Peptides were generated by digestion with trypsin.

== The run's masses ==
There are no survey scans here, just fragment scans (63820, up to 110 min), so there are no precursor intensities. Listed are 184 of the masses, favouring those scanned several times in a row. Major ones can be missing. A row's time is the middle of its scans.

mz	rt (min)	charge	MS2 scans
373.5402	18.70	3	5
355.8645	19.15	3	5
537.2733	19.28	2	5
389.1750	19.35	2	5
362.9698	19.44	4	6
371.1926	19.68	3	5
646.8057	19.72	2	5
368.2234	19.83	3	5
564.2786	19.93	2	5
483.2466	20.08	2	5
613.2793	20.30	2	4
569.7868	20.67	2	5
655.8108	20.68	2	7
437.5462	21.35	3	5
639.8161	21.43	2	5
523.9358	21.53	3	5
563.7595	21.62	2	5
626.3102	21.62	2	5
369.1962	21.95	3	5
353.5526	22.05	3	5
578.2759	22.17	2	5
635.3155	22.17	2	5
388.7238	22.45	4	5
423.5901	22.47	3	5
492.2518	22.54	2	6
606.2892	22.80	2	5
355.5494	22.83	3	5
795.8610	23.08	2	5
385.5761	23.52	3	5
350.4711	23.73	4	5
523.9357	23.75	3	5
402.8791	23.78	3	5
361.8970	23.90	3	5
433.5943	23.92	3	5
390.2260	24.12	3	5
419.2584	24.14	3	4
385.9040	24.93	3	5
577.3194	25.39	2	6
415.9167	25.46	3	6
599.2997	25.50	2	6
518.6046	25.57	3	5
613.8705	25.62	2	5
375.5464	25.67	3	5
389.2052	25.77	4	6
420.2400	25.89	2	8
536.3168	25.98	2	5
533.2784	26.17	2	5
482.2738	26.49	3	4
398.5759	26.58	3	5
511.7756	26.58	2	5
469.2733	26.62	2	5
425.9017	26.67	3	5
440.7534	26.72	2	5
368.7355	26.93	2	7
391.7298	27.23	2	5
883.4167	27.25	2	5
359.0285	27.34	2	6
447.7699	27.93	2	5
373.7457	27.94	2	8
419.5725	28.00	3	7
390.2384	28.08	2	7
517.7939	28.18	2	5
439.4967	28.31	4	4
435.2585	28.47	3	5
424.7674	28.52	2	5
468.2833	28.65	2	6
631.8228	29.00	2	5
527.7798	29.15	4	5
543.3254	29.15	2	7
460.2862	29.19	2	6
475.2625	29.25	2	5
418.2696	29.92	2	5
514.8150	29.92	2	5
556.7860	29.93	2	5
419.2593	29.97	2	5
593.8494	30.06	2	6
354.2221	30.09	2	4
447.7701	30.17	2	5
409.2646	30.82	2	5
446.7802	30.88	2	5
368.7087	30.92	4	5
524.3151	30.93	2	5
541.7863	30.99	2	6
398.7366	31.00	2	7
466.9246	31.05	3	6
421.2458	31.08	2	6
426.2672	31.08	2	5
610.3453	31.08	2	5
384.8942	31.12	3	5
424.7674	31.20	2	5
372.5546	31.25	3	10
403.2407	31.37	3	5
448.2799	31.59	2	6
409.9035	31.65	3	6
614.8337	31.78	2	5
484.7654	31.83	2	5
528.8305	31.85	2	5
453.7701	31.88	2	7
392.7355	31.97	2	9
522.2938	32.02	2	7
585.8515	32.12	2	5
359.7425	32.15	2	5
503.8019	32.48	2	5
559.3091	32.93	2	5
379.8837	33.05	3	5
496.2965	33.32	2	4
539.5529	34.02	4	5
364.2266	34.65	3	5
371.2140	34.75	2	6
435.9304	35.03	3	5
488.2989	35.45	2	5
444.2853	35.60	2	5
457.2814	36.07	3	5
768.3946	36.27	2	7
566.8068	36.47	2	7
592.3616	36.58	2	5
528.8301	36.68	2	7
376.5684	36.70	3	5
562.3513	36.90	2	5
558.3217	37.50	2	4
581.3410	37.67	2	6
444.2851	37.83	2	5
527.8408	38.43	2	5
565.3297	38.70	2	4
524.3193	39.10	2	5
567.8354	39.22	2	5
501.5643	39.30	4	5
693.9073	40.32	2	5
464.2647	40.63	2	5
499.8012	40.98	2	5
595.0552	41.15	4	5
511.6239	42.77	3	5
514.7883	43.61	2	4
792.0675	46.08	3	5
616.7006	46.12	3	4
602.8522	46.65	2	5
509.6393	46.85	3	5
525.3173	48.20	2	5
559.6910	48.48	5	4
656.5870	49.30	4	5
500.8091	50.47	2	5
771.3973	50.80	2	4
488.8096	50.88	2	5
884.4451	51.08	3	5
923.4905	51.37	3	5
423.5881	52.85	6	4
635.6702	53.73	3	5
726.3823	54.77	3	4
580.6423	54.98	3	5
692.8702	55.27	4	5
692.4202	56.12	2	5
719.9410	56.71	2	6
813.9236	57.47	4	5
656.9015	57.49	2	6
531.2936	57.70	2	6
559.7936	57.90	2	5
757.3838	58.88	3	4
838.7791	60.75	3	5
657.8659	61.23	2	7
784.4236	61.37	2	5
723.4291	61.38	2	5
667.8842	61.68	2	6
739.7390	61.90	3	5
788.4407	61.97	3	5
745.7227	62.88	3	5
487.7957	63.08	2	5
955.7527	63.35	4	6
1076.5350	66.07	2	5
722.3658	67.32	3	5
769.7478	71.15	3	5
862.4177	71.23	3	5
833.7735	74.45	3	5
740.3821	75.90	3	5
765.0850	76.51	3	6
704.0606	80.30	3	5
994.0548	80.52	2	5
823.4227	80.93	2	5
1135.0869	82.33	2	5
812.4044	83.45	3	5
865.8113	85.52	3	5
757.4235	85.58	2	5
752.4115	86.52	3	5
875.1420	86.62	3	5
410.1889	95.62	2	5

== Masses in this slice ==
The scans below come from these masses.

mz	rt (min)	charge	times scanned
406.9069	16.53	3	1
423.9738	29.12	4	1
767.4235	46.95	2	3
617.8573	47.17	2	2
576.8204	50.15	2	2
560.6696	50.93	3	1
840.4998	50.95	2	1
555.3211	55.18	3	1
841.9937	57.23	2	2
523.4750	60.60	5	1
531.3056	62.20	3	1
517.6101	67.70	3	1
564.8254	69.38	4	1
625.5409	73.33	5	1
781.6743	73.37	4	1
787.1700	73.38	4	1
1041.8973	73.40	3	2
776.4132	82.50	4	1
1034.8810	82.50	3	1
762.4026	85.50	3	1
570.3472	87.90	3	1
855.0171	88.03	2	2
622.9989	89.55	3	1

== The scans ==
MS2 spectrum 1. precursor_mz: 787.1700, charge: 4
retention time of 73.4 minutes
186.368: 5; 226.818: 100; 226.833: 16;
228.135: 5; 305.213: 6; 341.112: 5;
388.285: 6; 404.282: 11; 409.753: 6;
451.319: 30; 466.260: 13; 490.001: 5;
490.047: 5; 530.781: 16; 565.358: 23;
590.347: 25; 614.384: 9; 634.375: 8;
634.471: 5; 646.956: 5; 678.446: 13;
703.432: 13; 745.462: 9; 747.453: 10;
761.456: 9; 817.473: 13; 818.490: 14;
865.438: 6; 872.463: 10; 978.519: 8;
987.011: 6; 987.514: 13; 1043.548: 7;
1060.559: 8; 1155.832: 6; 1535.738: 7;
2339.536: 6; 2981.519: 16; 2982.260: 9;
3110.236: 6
Suggested sequence: (tmtpro)-VADLNNEISAASAEQTTGIQQINK(tmtpro) and a sodium ion in place of a proton (+21.982 Da), position not fixed by the fragments (40%)
Peak identities: 451.319 y1, 565.358 y2, 678.446 y3, 872.463 y13++, 987.011 y16++, 1043.548 y17++, 404.282 b1, 590.347 b3, 703.432 b4, 817.473 b5, 1060.559 b7, 305.213 intact tag, 987.514 y16++ iso1

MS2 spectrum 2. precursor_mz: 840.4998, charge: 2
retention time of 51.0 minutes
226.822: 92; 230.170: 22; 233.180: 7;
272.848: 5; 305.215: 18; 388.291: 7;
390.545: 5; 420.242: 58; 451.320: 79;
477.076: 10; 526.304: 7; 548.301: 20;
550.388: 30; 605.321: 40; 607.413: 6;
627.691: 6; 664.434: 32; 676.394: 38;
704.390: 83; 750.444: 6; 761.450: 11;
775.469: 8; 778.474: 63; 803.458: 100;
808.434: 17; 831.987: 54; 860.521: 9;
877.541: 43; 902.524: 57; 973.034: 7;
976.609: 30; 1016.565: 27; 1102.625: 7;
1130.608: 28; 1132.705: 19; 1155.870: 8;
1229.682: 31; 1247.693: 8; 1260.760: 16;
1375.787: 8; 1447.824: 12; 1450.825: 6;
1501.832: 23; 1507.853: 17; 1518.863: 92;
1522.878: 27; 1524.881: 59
Suggested sequence: (tmtpro)-DQGVVVNNVK(tmtpro) (99%)
Peak identities: 451.320 y1, 550.388 y2, 664.434 y3, 778.474 y4, 877.541 y5, 976.609 y6, 1132.705 y8, 1260.760 y9, 420.242 b1, 548.301 b2, 605.321 b3, 704.390 b4, 803.458 b5, 902.524 b6, 1016.565 b7, 1130.608 b8, 1229.682 b9, 761.450 y4-NH3, 860.521 y5-NH3, 676.394 a4, 775.469 a5, 831.987 prec-NH3++, 305.215 intact tag

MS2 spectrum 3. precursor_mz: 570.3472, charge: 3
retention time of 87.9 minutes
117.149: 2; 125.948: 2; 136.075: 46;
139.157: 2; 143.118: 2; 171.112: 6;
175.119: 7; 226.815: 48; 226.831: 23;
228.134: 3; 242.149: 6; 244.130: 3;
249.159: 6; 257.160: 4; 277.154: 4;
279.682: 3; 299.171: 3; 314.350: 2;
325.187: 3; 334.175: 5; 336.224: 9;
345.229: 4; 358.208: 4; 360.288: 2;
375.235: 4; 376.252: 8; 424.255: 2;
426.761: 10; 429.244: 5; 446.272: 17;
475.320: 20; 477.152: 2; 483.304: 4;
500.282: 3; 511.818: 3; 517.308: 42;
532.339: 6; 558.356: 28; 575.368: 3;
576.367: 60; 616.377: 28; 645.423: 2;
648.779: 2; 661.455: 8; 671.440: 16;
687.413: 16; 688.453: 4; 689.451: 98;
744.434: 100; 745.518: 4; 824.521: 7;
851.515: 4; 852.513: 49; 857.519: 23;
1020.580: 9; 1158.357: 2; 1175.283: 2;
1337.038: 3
Suggested sequence: (tmtpro)-AVTLYLGAVAATVR (99%)
Peak identities: 175.119 y1, 375.235 y3, 446.272 y4, 517.308 y5, 616.377 y6, 687.413 y7, 744.434 y8, 857.519 y9, 1020.580 y10, 376.252 b1, 475.320 b2, 576.367 b3, 689.451 b4, 852.513 b5, 257.160 y2-NH3, 358.208 y3-NH3, 429.244 y4-NH3, 500.282 y5-NH3, 558.356 b3-H2O, 671.440 b4-H2O, 661.455 a4, 824.521 a5, 143.118 int(LG-CO), 171.112 int(LG), 228.134 int(GAV), 242.149 int(LGA), 244.130 int(AAT), 249.159 int(LY-CO), 277.154 int(LY), 299.171 int(GAVA), 334.175 int(YLG), 136.075 Imm-Y

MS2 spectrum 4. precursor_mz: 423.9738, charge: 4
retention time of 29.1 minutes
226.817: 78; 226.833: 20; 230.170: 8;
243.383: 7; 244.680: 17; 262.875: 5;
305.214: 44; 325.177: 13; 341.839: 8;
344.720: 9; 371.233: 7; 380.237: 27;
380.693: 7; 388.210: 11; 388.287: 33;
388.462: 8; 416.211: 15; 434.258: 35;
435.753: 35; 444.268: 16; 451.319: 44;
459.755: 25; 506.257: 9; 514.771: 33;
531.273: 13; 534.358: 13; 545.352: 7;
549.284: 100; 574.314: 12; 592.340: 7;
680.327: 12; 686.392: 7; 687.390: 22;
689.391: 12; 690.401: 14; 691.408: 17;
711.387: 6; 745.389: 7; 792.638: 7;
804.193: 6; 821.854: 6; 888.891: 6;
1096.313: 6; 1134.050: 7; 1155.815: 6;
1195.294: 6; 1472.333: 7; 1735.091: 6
Suggested sequence: no peptide assigned

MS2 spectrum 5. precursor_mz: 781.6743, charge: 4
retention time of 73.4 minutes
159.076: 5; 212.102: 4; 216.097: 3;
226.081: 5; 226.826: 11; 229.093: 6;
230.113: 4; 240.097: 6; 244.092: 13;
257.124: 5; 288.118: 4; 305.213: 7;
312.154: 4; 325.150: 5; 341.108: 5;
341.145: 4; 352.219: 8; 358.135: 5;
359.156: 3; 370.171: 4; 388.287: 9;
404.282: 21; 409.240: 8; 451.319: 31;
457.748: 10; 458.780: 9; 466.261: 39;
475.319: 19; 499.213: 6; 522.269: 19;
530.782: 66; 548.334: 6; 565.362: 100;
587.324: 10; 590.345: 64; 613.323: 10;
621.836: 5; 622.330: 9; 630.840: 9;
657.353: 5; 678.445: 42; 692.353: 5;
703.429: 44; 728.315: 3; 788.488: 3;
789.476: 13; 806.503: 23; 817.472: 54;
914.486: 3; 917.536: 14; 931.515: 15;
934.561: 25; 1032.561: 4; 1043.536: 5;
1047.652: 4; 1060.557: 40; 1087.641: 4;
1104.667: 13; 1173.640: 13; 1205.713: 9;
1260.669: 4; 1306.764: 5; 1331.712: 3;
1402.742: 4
Suggested sequence: (tmtpro)-VADLNNEISAASAEQTTGIQQINK(tmtpro) (99%)
Peak identities: 451.319 y1, 565.362 y2, 678.445 y3, 806.503 y4, 934.561 y5, 1047.652 y6, 1104.667 y7, 1205.713 y8, 1306.764 y9, 1032.561 y17++, 404.282 b1, 475.319 b2, 590.345 b3, 703.429 b4, 817.472 b5, 931.515 b6, 1060.557 b7, 1173.640 b8, 1260.669 b9, 1331.712 b10, 1402.742 b11, 548.334 y2-NH3, 788.488 y4-H2O, 789.476 y4-NH3, 917.536 y5-NH3, 1087.641 y7-NH3, 914.486 b6-NH3, 1043.536 b7-NH3, 159.076 int(SA), 212.102 int(QT-H2O), 216.097 int(NE-CO), 226.081 int(NE-H2O), 229.093 int(NN), 230.113 int(QT), 244.092 int(NE), 257.124 int(QQ), 288.118 int(SAE), 341.145 int(EQT-H2O), 358.135 int(NNE), 359.156 int(EQT), 305.213 intact tag

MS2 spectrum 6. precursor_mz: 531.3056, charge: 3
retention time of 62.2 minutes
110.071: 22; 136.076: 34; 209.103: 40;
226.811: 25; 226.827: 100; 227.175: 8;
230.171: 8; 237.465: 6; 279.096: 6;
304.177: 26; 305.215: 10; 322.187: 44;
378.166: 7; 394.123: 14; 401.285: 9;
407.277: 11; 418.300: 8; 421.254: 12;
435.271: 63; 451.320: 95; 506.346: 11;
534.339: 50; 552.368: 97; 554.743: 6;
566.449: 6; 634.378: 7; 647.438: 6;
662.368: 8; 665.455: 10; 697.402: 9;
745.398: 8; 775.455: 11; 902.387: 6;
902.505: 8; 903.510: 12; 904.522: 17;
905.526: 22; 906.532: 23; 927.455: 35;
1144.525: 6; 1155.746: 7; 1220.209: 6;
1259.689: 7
Suggested sequence: HALIVYDDLTK(tmtpro) (99%)
Peak identities: 451.320 y1, 552.368 y2, 665.455 y3, 209.103 b2, 322.187 b3, 435.271 b4, 534.339 b5, 697.402 b6, 927.455 b8, 647.438 y3-H2O, 304.177 b3-H2O, 407.277 a4, 506.346 a5, 227.175 int(LI), 279.096 int(YD), 378.166 int(VYD), 394.123 int(YDD), 110.071 Imm-H, 136.076 Imm-Y, 305.215 intact tag

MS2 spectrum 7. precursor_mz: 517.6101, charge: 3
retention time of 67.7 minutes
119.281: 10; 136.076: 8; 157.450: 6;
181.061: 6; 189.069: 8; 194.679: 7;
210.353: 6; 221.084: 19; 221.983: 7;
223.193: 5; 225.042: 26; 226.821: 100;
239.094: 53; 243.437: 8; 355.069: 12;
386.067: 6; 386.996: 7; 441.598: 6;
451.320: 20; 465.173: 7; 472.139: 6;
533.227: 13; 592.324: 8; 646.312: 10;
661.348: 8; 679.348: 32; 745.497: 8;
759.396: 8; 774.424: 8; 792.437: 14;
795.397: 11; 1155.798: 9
Suggested sequence: (tmtpro)-MNELLIENDR (60%) / (tmtpro)-MNELLLENDR (30%)
Mass alone cannot separate the I and L versions.
Peak identities, taking the likeliest candidate: 533.227 y4, 646.312 y5, 759.396 y6, 679.348 b3

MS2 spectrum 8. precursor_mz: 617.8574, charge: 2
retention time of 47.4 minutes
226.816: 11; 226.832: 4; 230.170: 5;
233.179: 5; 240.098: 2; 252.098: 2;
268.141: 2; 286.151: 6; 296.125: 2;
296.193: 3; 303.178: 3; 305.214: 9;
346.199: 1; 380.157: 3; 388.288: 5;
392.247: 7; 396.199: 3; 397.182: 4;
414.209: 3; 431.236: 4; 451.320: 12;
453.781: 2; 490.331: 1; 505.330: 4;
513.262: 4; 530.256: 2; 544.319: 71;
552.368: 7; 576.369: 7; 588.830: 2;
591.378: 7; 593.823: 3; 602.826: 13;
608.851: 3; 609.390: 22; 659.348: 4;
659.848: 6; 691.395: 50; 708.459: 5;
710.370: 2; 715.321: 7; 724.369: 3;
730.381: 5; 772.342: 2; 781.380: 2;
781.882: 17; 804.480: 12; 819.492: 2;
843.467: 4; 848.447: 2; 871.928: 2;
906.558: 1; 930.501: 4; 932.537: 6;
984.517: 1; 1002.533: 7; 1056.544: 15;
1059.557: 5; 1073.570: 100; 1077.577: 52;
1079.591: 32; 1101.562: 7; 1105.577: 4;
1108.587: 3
Suggested sequence: (tmtpro)-SLADIQQR (99%)
Peak identities: 303.178 y2, 431.236 y3, 544.319 y4, 659.348 y5, 730.381 y6, 843.467 y7, 392.247 b1, 505.330 b2, 576.369 b3, 691.395 b4, 804.480 b5, 932.537 b6, 286.151 y2-NH3, 414.209 y3-NH3, 608.851 prec-H2O++, 305.214 intact tag

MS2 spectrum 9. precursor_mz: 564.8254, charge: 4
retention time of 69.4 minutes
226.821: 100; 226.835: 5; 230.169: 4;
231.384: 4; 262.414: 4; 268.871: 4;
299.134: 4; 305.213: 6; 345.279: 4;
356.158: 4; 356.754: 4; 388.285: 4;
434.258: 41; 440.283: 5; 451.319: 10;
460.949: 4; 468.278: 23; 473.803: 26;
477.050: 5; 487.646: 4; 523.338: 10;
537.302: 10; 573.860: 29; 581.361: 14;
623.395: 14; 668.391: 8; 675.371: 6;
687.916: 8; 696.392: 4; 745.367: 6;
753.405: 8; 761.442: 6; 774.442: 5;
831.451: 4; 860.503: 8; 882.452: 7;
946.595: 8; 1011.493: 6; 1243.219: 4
Suggested sequence: (tmtpro)-YLN(deam)GEEVTVPELK(tmtpro)R (98%)
Peak identities: 946.595 y5, 473.803 y5++, 523.338 y6++, 573.860 y7++, 623.395 y8++, 687.916 y9++, 468.278 b1, 581.361 b2, 696.392 b3, 753.405 b4, 882.452 b5, 1011.493 b6, 440.283 a1, 668.391 a3, 305.213 intact tag

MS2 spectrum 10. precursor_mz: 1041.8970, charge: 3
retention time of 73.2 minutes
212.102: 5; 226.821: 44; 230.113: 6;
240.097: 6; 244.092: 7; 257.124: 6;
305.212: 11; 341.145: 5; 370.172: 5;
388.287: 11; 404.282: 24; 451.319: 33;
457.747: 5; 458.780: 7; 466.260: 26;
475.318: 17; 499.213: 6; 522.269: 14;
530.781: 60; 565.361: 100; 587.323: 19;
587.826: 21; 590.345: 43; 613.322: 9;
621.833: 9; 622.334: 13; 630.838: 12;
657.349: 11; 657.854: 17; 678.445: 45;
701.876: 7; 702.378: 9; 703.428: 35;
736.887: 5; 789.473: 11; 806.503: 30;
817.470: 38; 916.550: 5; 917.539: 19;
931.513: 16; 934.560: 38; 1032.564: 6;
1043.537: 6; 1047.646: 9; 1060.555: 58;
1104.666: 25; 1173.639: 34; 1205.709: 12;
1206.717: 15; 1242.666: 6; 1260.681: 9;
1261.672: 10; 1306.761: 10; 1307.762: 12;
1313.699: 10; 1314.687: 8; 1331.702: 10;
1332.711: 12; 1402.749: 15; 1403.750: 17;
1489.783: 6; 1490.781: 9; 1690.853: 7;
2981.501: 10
Same neutral mass as scan 5, in a different charge state and at about the same time. Shared peaks include scan 5's y3, y4, y5, y6, y7, y8, y9 and y17++.
Suggested sequence: (tmtpro)-VADLNNEISAASAEQTTGIQQINK(tmtpro) (99%)
Peak identities: 451.319 y1, 565.361 y2, 678.445 y3, 806.503 y4, 934.560 y5, 1047.646 y6, 1104.666 y7, 1205.709 y8, 1306.761 y9, 1032.564 y17++, 404.282 b1, 475.318 b2, 590.345 b3, 703.428 b4, 817.470 b5, 931.513 b6, 1060.555 b7, 1173.639 b8, 1260.681 b9, 1331.702 b10, 1402.749 b11, 1489.783 b12, 789.473 y4-NH3, 917.539 y5-NH3, 1043.537 b7-NH3, 1242.666 b9-H2O, 1313.699 b10-H2O, 1314.687 b10-NH3, 212.102 int(QT-H2O), 230.113 int(QT), 244.092 int(NE), 257.124 int(QQ), 305.212 intact tag, 1206.717 y8 iso1, 1307.762 y9 iso1, 1332.711 b10 iso1, 1403.750 b11 iso1, 1490.781 b12 iso1

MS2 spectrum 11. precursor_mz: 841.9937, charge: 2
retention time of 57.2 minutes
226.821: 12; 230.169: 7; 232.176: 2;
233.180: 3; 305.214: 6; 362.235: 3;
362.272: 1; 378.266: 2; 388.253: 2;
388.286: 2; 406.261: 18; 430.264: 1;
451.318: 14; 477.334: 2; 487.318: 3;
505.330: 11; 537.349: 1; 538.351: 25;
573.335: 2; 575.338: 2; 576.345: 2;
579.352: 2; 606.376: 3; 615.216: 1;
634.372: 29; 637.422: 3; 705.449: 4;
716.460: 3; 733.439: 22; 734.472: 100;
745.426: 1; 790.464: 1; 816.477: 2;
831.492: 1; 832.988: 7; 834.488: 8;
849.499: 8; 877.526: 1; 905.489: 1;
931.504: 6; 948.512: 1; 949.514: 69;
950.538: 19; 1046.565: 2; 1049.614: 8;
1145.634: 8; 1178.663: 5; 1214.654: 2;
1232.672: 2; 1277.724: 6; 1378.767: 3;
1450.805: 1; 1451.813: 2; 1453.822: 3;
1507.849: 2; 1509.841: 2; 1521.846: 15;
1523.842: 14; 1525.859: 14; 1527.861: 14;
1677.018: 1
Suggested sequence: (tmtpro)-TVEVTDPVSK(tmtpro) (99%)
Peak identities: 451.318 y1, 538.351 y2, 637.422 y3, 734.472 y4, 849.499 y5, 950.538 y6, 1049.614 y7, 1178.663 y8, 1277.724 y9, 406.261 b1, 505.330 b2, 634.372 b3, 733.439 b4, 834.488 b5, 949.514 b6, 1046.565 b7, 1145.634 b8, 1232.672 b9, 716.460 y4-H2O, 831.492 y5-H2O, 487.318 b2-H2O, 816.477 b5-H2O, 931.504 b6-H2O, 1214.654 b9-H2O, 378.266 a1, 477.334 a2, 606.376 a3, 705.449 a4, 832.988 prec-H2O++, 305.214 intact tag

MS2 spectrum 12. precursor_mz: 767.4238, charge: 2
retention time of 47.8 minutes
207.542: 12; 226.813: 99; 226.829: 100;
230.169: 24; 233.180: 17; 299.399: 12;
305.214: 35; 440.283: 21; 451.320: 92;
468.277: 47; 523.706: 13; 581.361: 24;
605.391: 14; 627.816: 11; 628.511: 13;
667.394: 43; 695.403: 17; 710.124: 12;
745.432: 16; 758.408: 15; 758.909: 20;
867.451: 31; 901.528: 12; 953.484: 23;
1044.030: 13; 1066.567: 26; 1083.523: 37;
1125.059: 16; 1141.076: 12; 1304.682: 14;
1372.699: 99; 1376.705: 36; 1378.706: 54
Suggested sequence: (tmtpro)-YINGDTDK(tmtpro) (98%)
Peak identities: 451.320 y1, 667.394 y3, 953.484 y6, 1066.567 y7, 468.277 b1, 581.361 b2, 695.403 b3, 867.451 b5, 1083.523 b7, 440.283 a1, 758.909 prec-NH3++, 305.214 intact tag

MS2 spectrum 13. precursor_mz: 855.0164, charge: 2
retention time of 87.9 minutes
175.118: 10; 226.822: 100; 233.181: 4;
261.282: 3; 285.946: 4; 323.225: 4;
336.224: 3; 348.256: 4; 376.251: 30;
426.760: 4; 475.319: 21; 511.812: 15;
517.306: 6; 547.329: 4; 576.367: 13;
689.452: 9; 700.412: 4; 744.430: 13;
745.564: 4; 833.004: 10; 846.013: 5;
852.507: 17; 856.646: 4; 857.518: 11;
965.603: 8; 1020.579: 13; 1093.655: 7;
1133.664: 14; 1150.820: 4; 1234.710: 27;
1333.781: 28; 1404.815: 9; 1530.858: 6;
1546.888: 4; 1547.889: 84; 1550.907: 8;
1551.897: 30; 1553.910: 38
The same neutral mass as scan 3, in a different charge state and at about the same time. The peaks in common include scan 3's b3, b4, b5, y1, y5, y8, y9 and y10.
Suggested sequence: (tmtpro)-AVTLYLGAVAATVR (99%)
Peak identities: 175.118 y1, 517.306 y5, 744.430 y8, 857.518 y9, 1020.579 y10, 1133.664 y11, 1234.710 y12, 1333.781 y13, 376.251 b1, 475.319 b2, 576.367 b3, 689.452 b4, 852.507 b5, 965.603 b6, 1093.655 b8, 348.256 a1, 846.013 prec-H2O++

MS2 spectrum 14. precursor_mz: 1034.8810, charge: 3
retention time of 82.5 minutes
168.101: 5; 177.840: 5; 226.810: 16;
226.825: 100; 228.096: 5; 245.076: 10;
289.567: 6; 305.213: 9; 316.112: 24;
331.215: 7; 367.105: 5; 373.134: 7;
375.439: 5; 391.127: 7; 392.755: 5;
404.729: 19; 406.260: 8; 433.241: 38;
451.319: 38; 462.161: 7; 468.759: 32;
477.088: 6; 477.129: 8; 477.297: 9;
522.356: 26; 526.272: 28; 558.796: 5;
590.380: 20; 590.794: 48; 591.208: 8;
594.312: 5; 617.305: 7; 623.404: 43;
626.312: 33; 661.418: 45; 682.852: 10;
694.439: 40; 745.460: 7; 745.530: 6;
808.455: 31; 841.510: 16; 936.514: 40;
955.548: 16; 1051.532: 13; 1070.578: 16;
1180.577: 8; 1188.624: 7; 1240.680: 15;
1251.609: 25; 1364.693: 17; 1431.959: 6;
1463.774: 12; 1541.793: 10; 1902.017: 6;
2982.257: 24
Suggested sequence: (tmtpro)-TALAM(ox)GADEAIVVNGEGLDNFATAK(tmtpro) (99%)
Peak identities: 451.319 y1, 522.356 y2, 623.404 y3, 694.439 y4, 841.510 y5, 955.548 y6, 1070.578 y7, 1240.680 y9, 406.260 b1, 477.297 b2, 590.380 b3, 661.418 b4, 808.455 b5, 936.514 b7, 1051.532 b8, 1180.577 b9, 1251.609 b10, 1364.693 b11, 1463.774 b12, 245.076 int(DE), 316.112 int(ADE), 373.134 int(GADE), 391.127 int(M(ox)GAD), 305.213 intact tag

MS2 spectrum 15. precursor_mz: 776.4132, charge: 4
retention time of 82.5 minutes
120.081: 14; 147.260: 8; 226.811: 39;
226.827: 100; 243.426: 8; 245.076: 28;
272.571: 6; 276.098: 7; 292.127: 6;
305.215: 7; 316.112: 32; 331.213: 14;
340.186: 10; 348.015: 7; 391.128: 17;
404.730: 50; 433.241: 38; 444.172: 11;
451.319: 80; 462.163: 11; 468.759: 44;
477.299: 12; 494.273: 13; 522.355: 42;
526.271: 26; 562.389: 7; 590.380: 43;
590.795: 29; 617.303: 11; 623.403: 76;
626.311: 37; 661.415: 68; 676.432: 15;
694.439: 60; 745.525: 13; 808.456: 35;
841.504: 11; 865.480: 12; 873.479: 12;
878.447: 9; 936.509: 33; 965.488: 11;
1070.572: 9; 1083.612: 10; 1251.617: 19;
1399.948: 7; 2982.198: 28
Same neutral mass as scan 14, at another charge and at about the same time. Shared peaks include that scan's b7, b10, y1, y2, y3, y4, y5 and y7.
Suggested sequence: (tmtpro)-TALAM(ox)GADEAIVVNGEGLDNFATAK(tmtpro) (99%)
Peak identities: 451.319 y1, 522.355 y2, 623.403 y3, 694.439 y4, 841.504 y5, 1070.572 y7, 477.299 b2, 590.380 b3, 661.415 b4, 808.456 b5, 865.480 b6, 936.509 b7, 1251.617 b10, 676.432 y4-H2O, 562.389 a3, 245.076 int(DE), 276.098 int(AM(ox)G), 316.112 int(ADE), 391.128 int(M(ox)GAD), 120.081 Imm-F, 305.215 intact tag

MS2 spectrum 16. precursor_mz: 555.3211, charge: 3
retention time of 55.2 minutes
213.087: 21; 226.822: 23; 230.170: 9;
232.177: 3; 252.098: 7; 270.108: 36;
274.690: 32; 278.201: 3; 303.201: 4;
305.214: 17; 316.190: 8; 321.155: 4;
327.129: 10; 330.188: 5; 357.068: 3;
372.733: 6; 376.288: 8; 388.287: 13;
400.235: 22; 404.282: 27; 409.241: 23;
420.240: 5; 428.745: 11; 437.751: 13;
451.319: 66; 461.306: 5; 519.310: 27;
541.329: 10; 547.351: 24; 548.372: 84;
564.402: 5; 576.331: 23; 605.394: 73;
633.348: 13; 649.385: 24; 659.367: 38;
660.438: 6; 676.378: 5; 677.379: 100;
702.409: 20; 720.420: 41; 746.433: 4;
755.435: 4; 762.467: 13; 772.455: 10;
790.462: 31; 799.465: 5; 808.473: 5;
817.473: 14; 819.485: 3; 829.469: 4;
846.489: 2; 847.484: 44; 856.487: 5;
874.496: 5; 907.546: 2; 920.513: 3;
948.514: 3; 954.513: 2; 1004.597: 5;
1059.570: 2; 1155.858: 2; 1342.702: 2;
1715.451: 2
Suggested sequence: (tmtpro)-VDGTLGPDGPK(tmtpro) (99%)
Peak identities: 451.319 y1, 548.372 y2, 274.690 y2++, 605.394 y3, 303.201 y3++, 720.420 y4, 817.473 y5, 409.241 y5++, 874.496 y6, 437.751 y6++, 404.282 b1, 519.310 b2, 576.331 b3, 677.379 b4, 790.462 b5, 847.484 b6, 1059.570 b8, 702.409 y4-H2O, 799.465 y5-H2O, 400.235 y5-H2O++, 856.487 y6-H2O, 428.745 y6-H2O++, 659.367 b4-H2O, 772.455 b5-H2O, 829.469 b6-H2O, 376.288 a1, 649.385 a4, 762.467 a5, 819.485 a6, 213.087 int(PD), 270.108 int(GPD), 327.129 int(GPDG), 305.214 intact tag

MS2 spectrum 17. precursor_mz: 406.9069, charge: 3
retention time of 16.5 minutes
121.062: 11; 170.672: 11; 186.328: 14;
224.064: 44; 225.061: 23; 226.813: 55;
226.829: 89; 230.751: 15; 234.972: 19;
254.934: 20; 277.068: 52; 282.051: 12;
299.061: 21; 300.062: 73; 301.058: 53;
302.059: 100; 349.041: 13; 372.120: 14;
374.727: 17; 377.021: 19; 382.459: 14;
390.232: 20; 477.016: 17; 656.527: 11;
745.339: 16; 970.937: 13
Suggested sequence: not identified

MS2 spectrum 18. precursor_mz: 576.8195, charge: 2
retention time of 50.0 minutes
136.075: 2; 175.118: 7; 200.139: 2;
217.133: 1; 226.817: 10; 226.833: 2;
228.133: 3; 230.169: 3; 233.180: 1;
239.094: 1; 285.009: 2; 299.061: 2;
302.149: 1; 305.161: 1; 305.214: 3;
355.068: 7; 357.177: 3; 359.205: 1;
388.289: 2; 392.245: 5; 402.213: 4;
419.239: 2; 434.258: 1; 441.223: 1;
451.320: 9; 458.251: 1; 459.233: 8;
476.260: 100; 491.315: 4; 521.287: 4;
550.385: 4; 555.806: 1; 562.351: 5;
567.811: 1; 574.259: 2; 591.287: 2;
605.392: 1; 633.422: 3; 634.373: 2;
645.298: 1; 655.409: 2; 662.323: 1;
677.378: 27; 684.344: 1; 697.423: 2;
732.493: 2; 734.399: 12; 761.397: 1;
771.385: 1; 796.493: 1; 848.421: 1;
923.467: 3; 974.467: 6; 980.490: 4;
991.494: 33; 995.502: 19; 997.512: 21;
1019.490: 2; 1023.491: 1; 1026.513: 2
Suggested sequence: (tmtpro)-SVADGPFR (99%)
Peak identities: 175.118 y1, 419.239 y3, 476.260 y4, 591.287 y5, 662.323 y6, 761.397 y7, 392.245 b1, 491.315 b2, 562.351 b3, 677.378 b4, 734.399 b5, 305.161 y2-NH3, 402.213 y3-NH3, 458.251 y4-H2O, 459.233 y4-NH3, 574.259 y5-NH3, 645.298 y6-NH3, 567.811 prec-H2O++, 302.149 int(GPF), 305.214 intact tag

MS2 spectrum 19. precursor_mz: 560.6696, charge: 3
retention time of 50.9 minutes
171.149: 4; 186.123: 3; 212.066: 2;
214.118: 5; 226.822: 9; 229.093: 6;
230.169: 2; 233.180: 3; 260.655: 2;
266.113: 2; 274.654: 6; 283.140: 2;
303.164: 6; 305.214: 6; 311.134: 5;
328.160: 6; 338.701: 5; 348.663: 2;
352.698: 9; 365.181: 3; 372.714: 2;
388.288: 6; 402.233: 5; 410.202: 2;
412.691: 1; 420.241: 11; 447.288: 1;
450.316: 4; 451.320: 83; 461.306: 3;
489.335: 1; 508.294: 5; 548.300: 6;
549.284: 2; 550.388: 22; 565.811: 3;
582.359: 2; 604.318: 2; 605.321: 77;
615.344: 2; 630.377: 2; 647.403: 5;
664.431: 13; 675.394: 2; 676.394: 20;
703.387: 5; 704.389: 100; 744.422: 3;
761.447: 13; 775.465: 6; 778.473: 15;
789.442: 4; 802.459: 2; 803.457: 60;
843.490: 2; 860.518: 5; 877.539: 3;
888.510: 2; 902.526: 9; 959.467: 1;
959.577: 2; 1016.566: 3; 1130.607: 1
Same neutral mass as scan 2, at another charge and at about the same time. Shared peaks include scan 2's b6, b7, b8, y1, y2, y3, y4 and y5.
Suggested sequence: (tmtpro)-DQGVVVNNVK(tmtpro) (99%)
Peak identities: 451.320 y1, 550.388 y2, 664.431 y3, 778.473 y4, 877.539 y5, 420.241 b1, 548.300 b2, 605.321 b3, 704.389 b4, 803.457 b5, 902.526 b6, 1016.566 b7, 1130.607 b8, 647.403 y3-NH3, 761.447 y4-NH3, 860.518 y5-NH3, 959.577 y6-NH3, 676.394 a4, 775.465 a5, 186.123 int(VN-CO), 214.118 int(VN), 229.093 int(NN), 328.160 int(VNN), 305.214 intact tag

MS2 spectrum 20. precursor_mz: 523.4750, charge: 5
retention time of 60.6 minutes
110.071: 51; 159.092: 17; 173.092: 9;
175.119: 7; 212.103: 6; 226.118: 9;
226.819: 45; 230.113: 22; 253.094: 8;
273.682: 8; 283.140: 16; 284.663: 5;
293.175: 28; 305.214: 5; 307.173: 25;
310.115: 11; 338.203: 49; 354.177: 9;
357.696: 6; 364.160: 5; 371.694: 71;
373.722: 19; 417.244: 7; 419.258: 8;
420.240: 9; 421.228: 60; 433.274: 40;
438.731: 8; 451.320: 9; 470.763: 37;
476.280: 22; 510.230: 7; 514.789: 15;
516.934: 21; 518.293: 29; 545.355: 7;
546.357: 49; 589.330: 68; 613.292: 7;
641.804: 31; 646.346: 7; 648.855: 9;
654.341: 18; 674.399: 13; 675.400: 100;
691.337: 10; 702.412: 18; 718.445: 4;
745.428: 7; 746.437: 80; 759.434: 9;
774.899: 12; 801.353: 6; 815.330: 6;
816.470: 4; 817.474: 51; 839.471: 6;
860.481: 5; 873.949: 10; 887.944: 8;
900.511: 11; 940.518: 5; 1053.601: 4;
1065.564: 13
Suggested sequence: (tmtpro)-NGHEVVLWGHDPEHIATLER (99%)
Peak identities: 175.119 y1, 417.244 y3, 518.293 y4, 589.330 y5, 702.412 y6, 839.471 y7, 420.240 y7++, 1065.564 y9, 419.258 b1, 476.280 b2, 307.173 b3++, 371.694 b4++, 421.228 b5++, 940.518 b6, 470.763 b6++, 1053.601 b7, 648.855 b9++, 774.899 b11++, 516.934 b11+++, 887.944 b13++, 310.115 int(GHD), 364.160 int(PEH), 110.071 Imm-H, 159.092 Imm-W, 305.214 intact tag

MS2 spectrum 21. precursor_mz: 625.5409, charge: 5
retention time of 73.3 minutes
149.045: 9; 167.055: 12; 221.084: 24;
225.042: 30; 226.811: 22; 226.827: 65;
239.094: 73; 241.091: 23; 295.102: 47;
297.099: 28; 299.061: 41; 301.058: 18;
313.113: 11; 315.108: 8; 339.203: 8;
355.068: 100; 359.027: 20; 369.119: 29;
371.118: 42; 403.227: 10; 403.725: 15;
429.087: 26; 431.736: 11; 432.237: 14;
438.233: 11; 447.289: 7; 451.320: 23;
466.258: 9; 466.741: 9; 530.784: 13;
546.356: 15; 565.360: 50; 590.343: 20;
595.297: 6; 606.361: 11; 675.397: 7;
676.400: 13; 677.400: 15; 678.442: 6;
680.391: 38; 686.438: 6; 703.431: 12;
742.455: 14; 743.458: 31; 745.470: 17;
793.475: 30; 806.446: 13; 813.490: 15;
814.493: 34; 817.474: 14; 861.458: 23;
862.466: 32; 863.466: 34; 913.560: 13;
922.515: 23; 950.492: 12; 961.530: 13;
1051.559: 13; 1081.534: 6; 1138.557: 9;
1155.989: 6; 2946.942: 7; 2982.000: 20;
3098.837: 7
The same neutral mass as scan 5, in a different charge state and at about the same time. Shared peaks include that scan's b3, b4, b5, y1, y2 and y3.
Suggested sequence: (tmtpro)-VADLNNEISAASAEQTTGIQQINK(tmtpro) (90%)
Peak identities: 451.320 y1, 565.360 y2, 678.442 y3, 861.458 y13++, 590.343 b3, 703.431 b4, 817.474 b5

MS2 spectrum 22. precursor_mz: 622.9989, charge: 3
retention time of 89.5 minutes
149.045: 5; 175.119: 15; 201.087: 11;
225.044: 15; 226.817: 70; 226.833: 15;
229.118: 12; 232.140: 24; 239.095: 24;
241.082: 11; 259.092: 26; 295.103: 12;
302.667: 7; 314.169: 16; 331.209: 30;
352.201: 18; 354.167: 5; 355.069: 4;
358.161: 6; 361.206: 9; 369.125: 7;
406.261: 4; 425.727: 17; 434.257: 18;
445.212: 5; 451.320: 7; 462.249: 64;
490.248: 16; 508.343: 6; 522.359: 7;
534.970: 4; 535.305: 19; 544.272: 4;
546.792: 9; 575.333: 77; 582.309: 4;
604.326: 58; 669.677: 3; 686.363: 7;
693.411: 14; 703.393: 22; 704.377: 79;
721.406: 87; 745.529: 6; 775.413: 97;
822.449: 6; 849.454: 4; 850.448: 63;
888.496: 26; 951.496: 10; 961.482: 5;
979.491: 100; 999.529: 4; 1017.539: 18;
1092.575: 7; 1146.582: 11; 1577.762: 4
Suggested sequence: (tmtpro)-ETSVEELAELMVGR (99%)
Peak identities: 175.119 y1, 232.140 y2, 331.209 y3, 462.249 y4, 575.333 y5, 704.377 y6, 775.413 y7, 888.496 y8, 1017.539 y9, 1146.582 y10, 434.257 b1, 535.305 b2, 721.406 b4, 850.448 b5, 979.491 b6, 1092.575 b7, 686.363 y6-H2O, 999.529 y9-H2O, 604.326 b3-H2O, 703.393 b4-H2O, 961.482 b6-H2O, 406.261 a1, 693.411 a4, 822.449 a5, 951.496 a6, 201.087 int(AE), 229.118 int(VE), 241.082 int(EE-H2O), 259.092 int(EE), 314.169 int(ELA), 358.161 int(VEE), 445.212 int(AELM)

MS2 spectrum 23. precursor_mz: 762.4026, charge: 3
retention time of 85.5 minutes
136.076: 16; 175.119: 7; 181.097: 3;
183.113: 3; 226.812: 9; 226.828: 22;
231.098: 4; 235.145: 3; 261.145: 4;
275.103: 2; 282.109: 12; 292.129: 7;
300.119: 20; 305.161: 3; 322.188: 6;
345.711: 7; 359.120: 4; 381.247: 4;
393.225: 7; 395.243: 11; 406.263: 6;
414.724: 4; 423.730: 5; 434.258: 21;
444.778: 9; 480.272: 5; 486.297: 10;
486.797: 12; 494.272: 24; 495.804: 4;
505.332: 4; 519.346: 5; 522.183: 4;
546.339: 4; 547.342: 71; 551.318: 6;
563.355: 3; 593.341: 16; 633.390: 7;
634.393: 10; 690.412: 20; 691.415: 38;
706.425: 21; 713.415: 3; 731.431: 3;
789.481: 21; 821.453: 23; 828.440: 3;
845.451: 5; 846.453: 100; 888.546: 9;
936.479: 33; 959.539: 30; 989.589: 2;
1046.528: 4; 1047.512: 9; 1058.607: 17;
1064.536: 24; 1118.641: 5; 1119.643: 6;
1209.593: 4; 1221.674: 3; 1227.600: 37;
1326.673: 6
Suggested sequence: (tmtpro)-EIPSDIVYQDDLVTAFR (99%)
Peak identities: 175.119 y1, 322.188 y2, 393.225 y3, 494.272 y4, 593.341 y5, 706.425 y6, 821.453 y7, 936.479 y8, 1064.536 y9, 1227.600 y10, 1326.673 y11, 434.258 b1, 547.342 b2, 731.431 b4, 846.453 b5, 959.539 b6, 1058.607 b7, 1221.674 b8, 305.161 y2-NH3, 1046.528 y9-H2O, 1047.512 y9-NH3, 1209.593 y10-H2O, 713.415 b4-H2O, 828.440 b5-H2O, 406.263 a1, 519.346 a2, 282.109 int(PSD-H2O), 292.129 int(YQ), 300.119 int(PSD), 359.120 int(QDD), 522.183 int(YQDD), 136.076 Imm-Y

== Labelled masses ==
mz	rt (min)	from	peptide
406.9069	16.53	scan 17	not assigned
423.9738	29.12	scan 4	not assigned
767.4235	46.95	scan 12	(tmtpro)-YINGDTDK(tmtpro)
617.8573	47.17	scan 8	(tmtpro)-SLADIQQR
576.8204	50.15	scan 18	(tmtpro)-SVADGPFR
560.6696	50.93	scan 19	(tmtpro)-DQGVVVNNVK(tmtpro)
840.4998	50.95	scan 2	(tmtpro)-DQGVVVNNVK(tmtpro)
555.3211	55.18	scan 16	(tmtpro)-VDGTLGPDGPK(tmtpro)
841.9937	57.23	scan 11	(tmtpro)-TVEVTDPVSK(tmtpro)
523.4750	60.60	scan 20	(tmtpro)-NGHEVVLWGHDPEHIATLER
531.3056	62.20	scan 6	HALIVYDDLTK(tmtpro)
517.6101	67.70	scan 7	(tmtpro)-MNELLIENDR (I or L uncertain)
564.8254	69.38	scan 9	(tmtpro)-YLN(deam)GEEVTVPELK(tmtpro)R
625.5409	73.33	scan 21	(tmtpro)-VADLNNEISAASAEQTTGIQQINK(tmtpro)
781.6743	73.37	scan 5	(tmtpro)-VADLNNEISAASAEQTTGIQQINK(tmtpro)
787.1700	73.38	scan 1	(tmtpro)-VADLNNEISAASAEQTTGIQQINK(tmtpro) and a sodium ion in place of a proton (+21.982 Da), position not fixed by the fragments (only a guess)
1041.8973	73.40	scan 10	(tmtpro)-VADLNNEISAASAEQTTGIQQINK(tmtpro)
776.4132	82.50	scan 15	(tmtpro)-TALAM(ox)GADEAIVVNGEGLDNFATAK(tmtpro)
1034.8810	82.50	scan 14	(tmtpro)-TALAM(ox)GADEAIVVNGEGLDNFATAK(tmtpro)
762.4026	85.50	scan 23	(tmtpro)-EIPSDIVYQDDLVTAFR
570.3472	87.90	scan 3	(tmtpro)-AVTLYLGAVAATVR
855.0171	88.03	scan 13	(tmtpro)-AVTLYLGAVAATVR
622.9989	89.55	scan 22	(tmtpro)-ETSVEELAELMVGR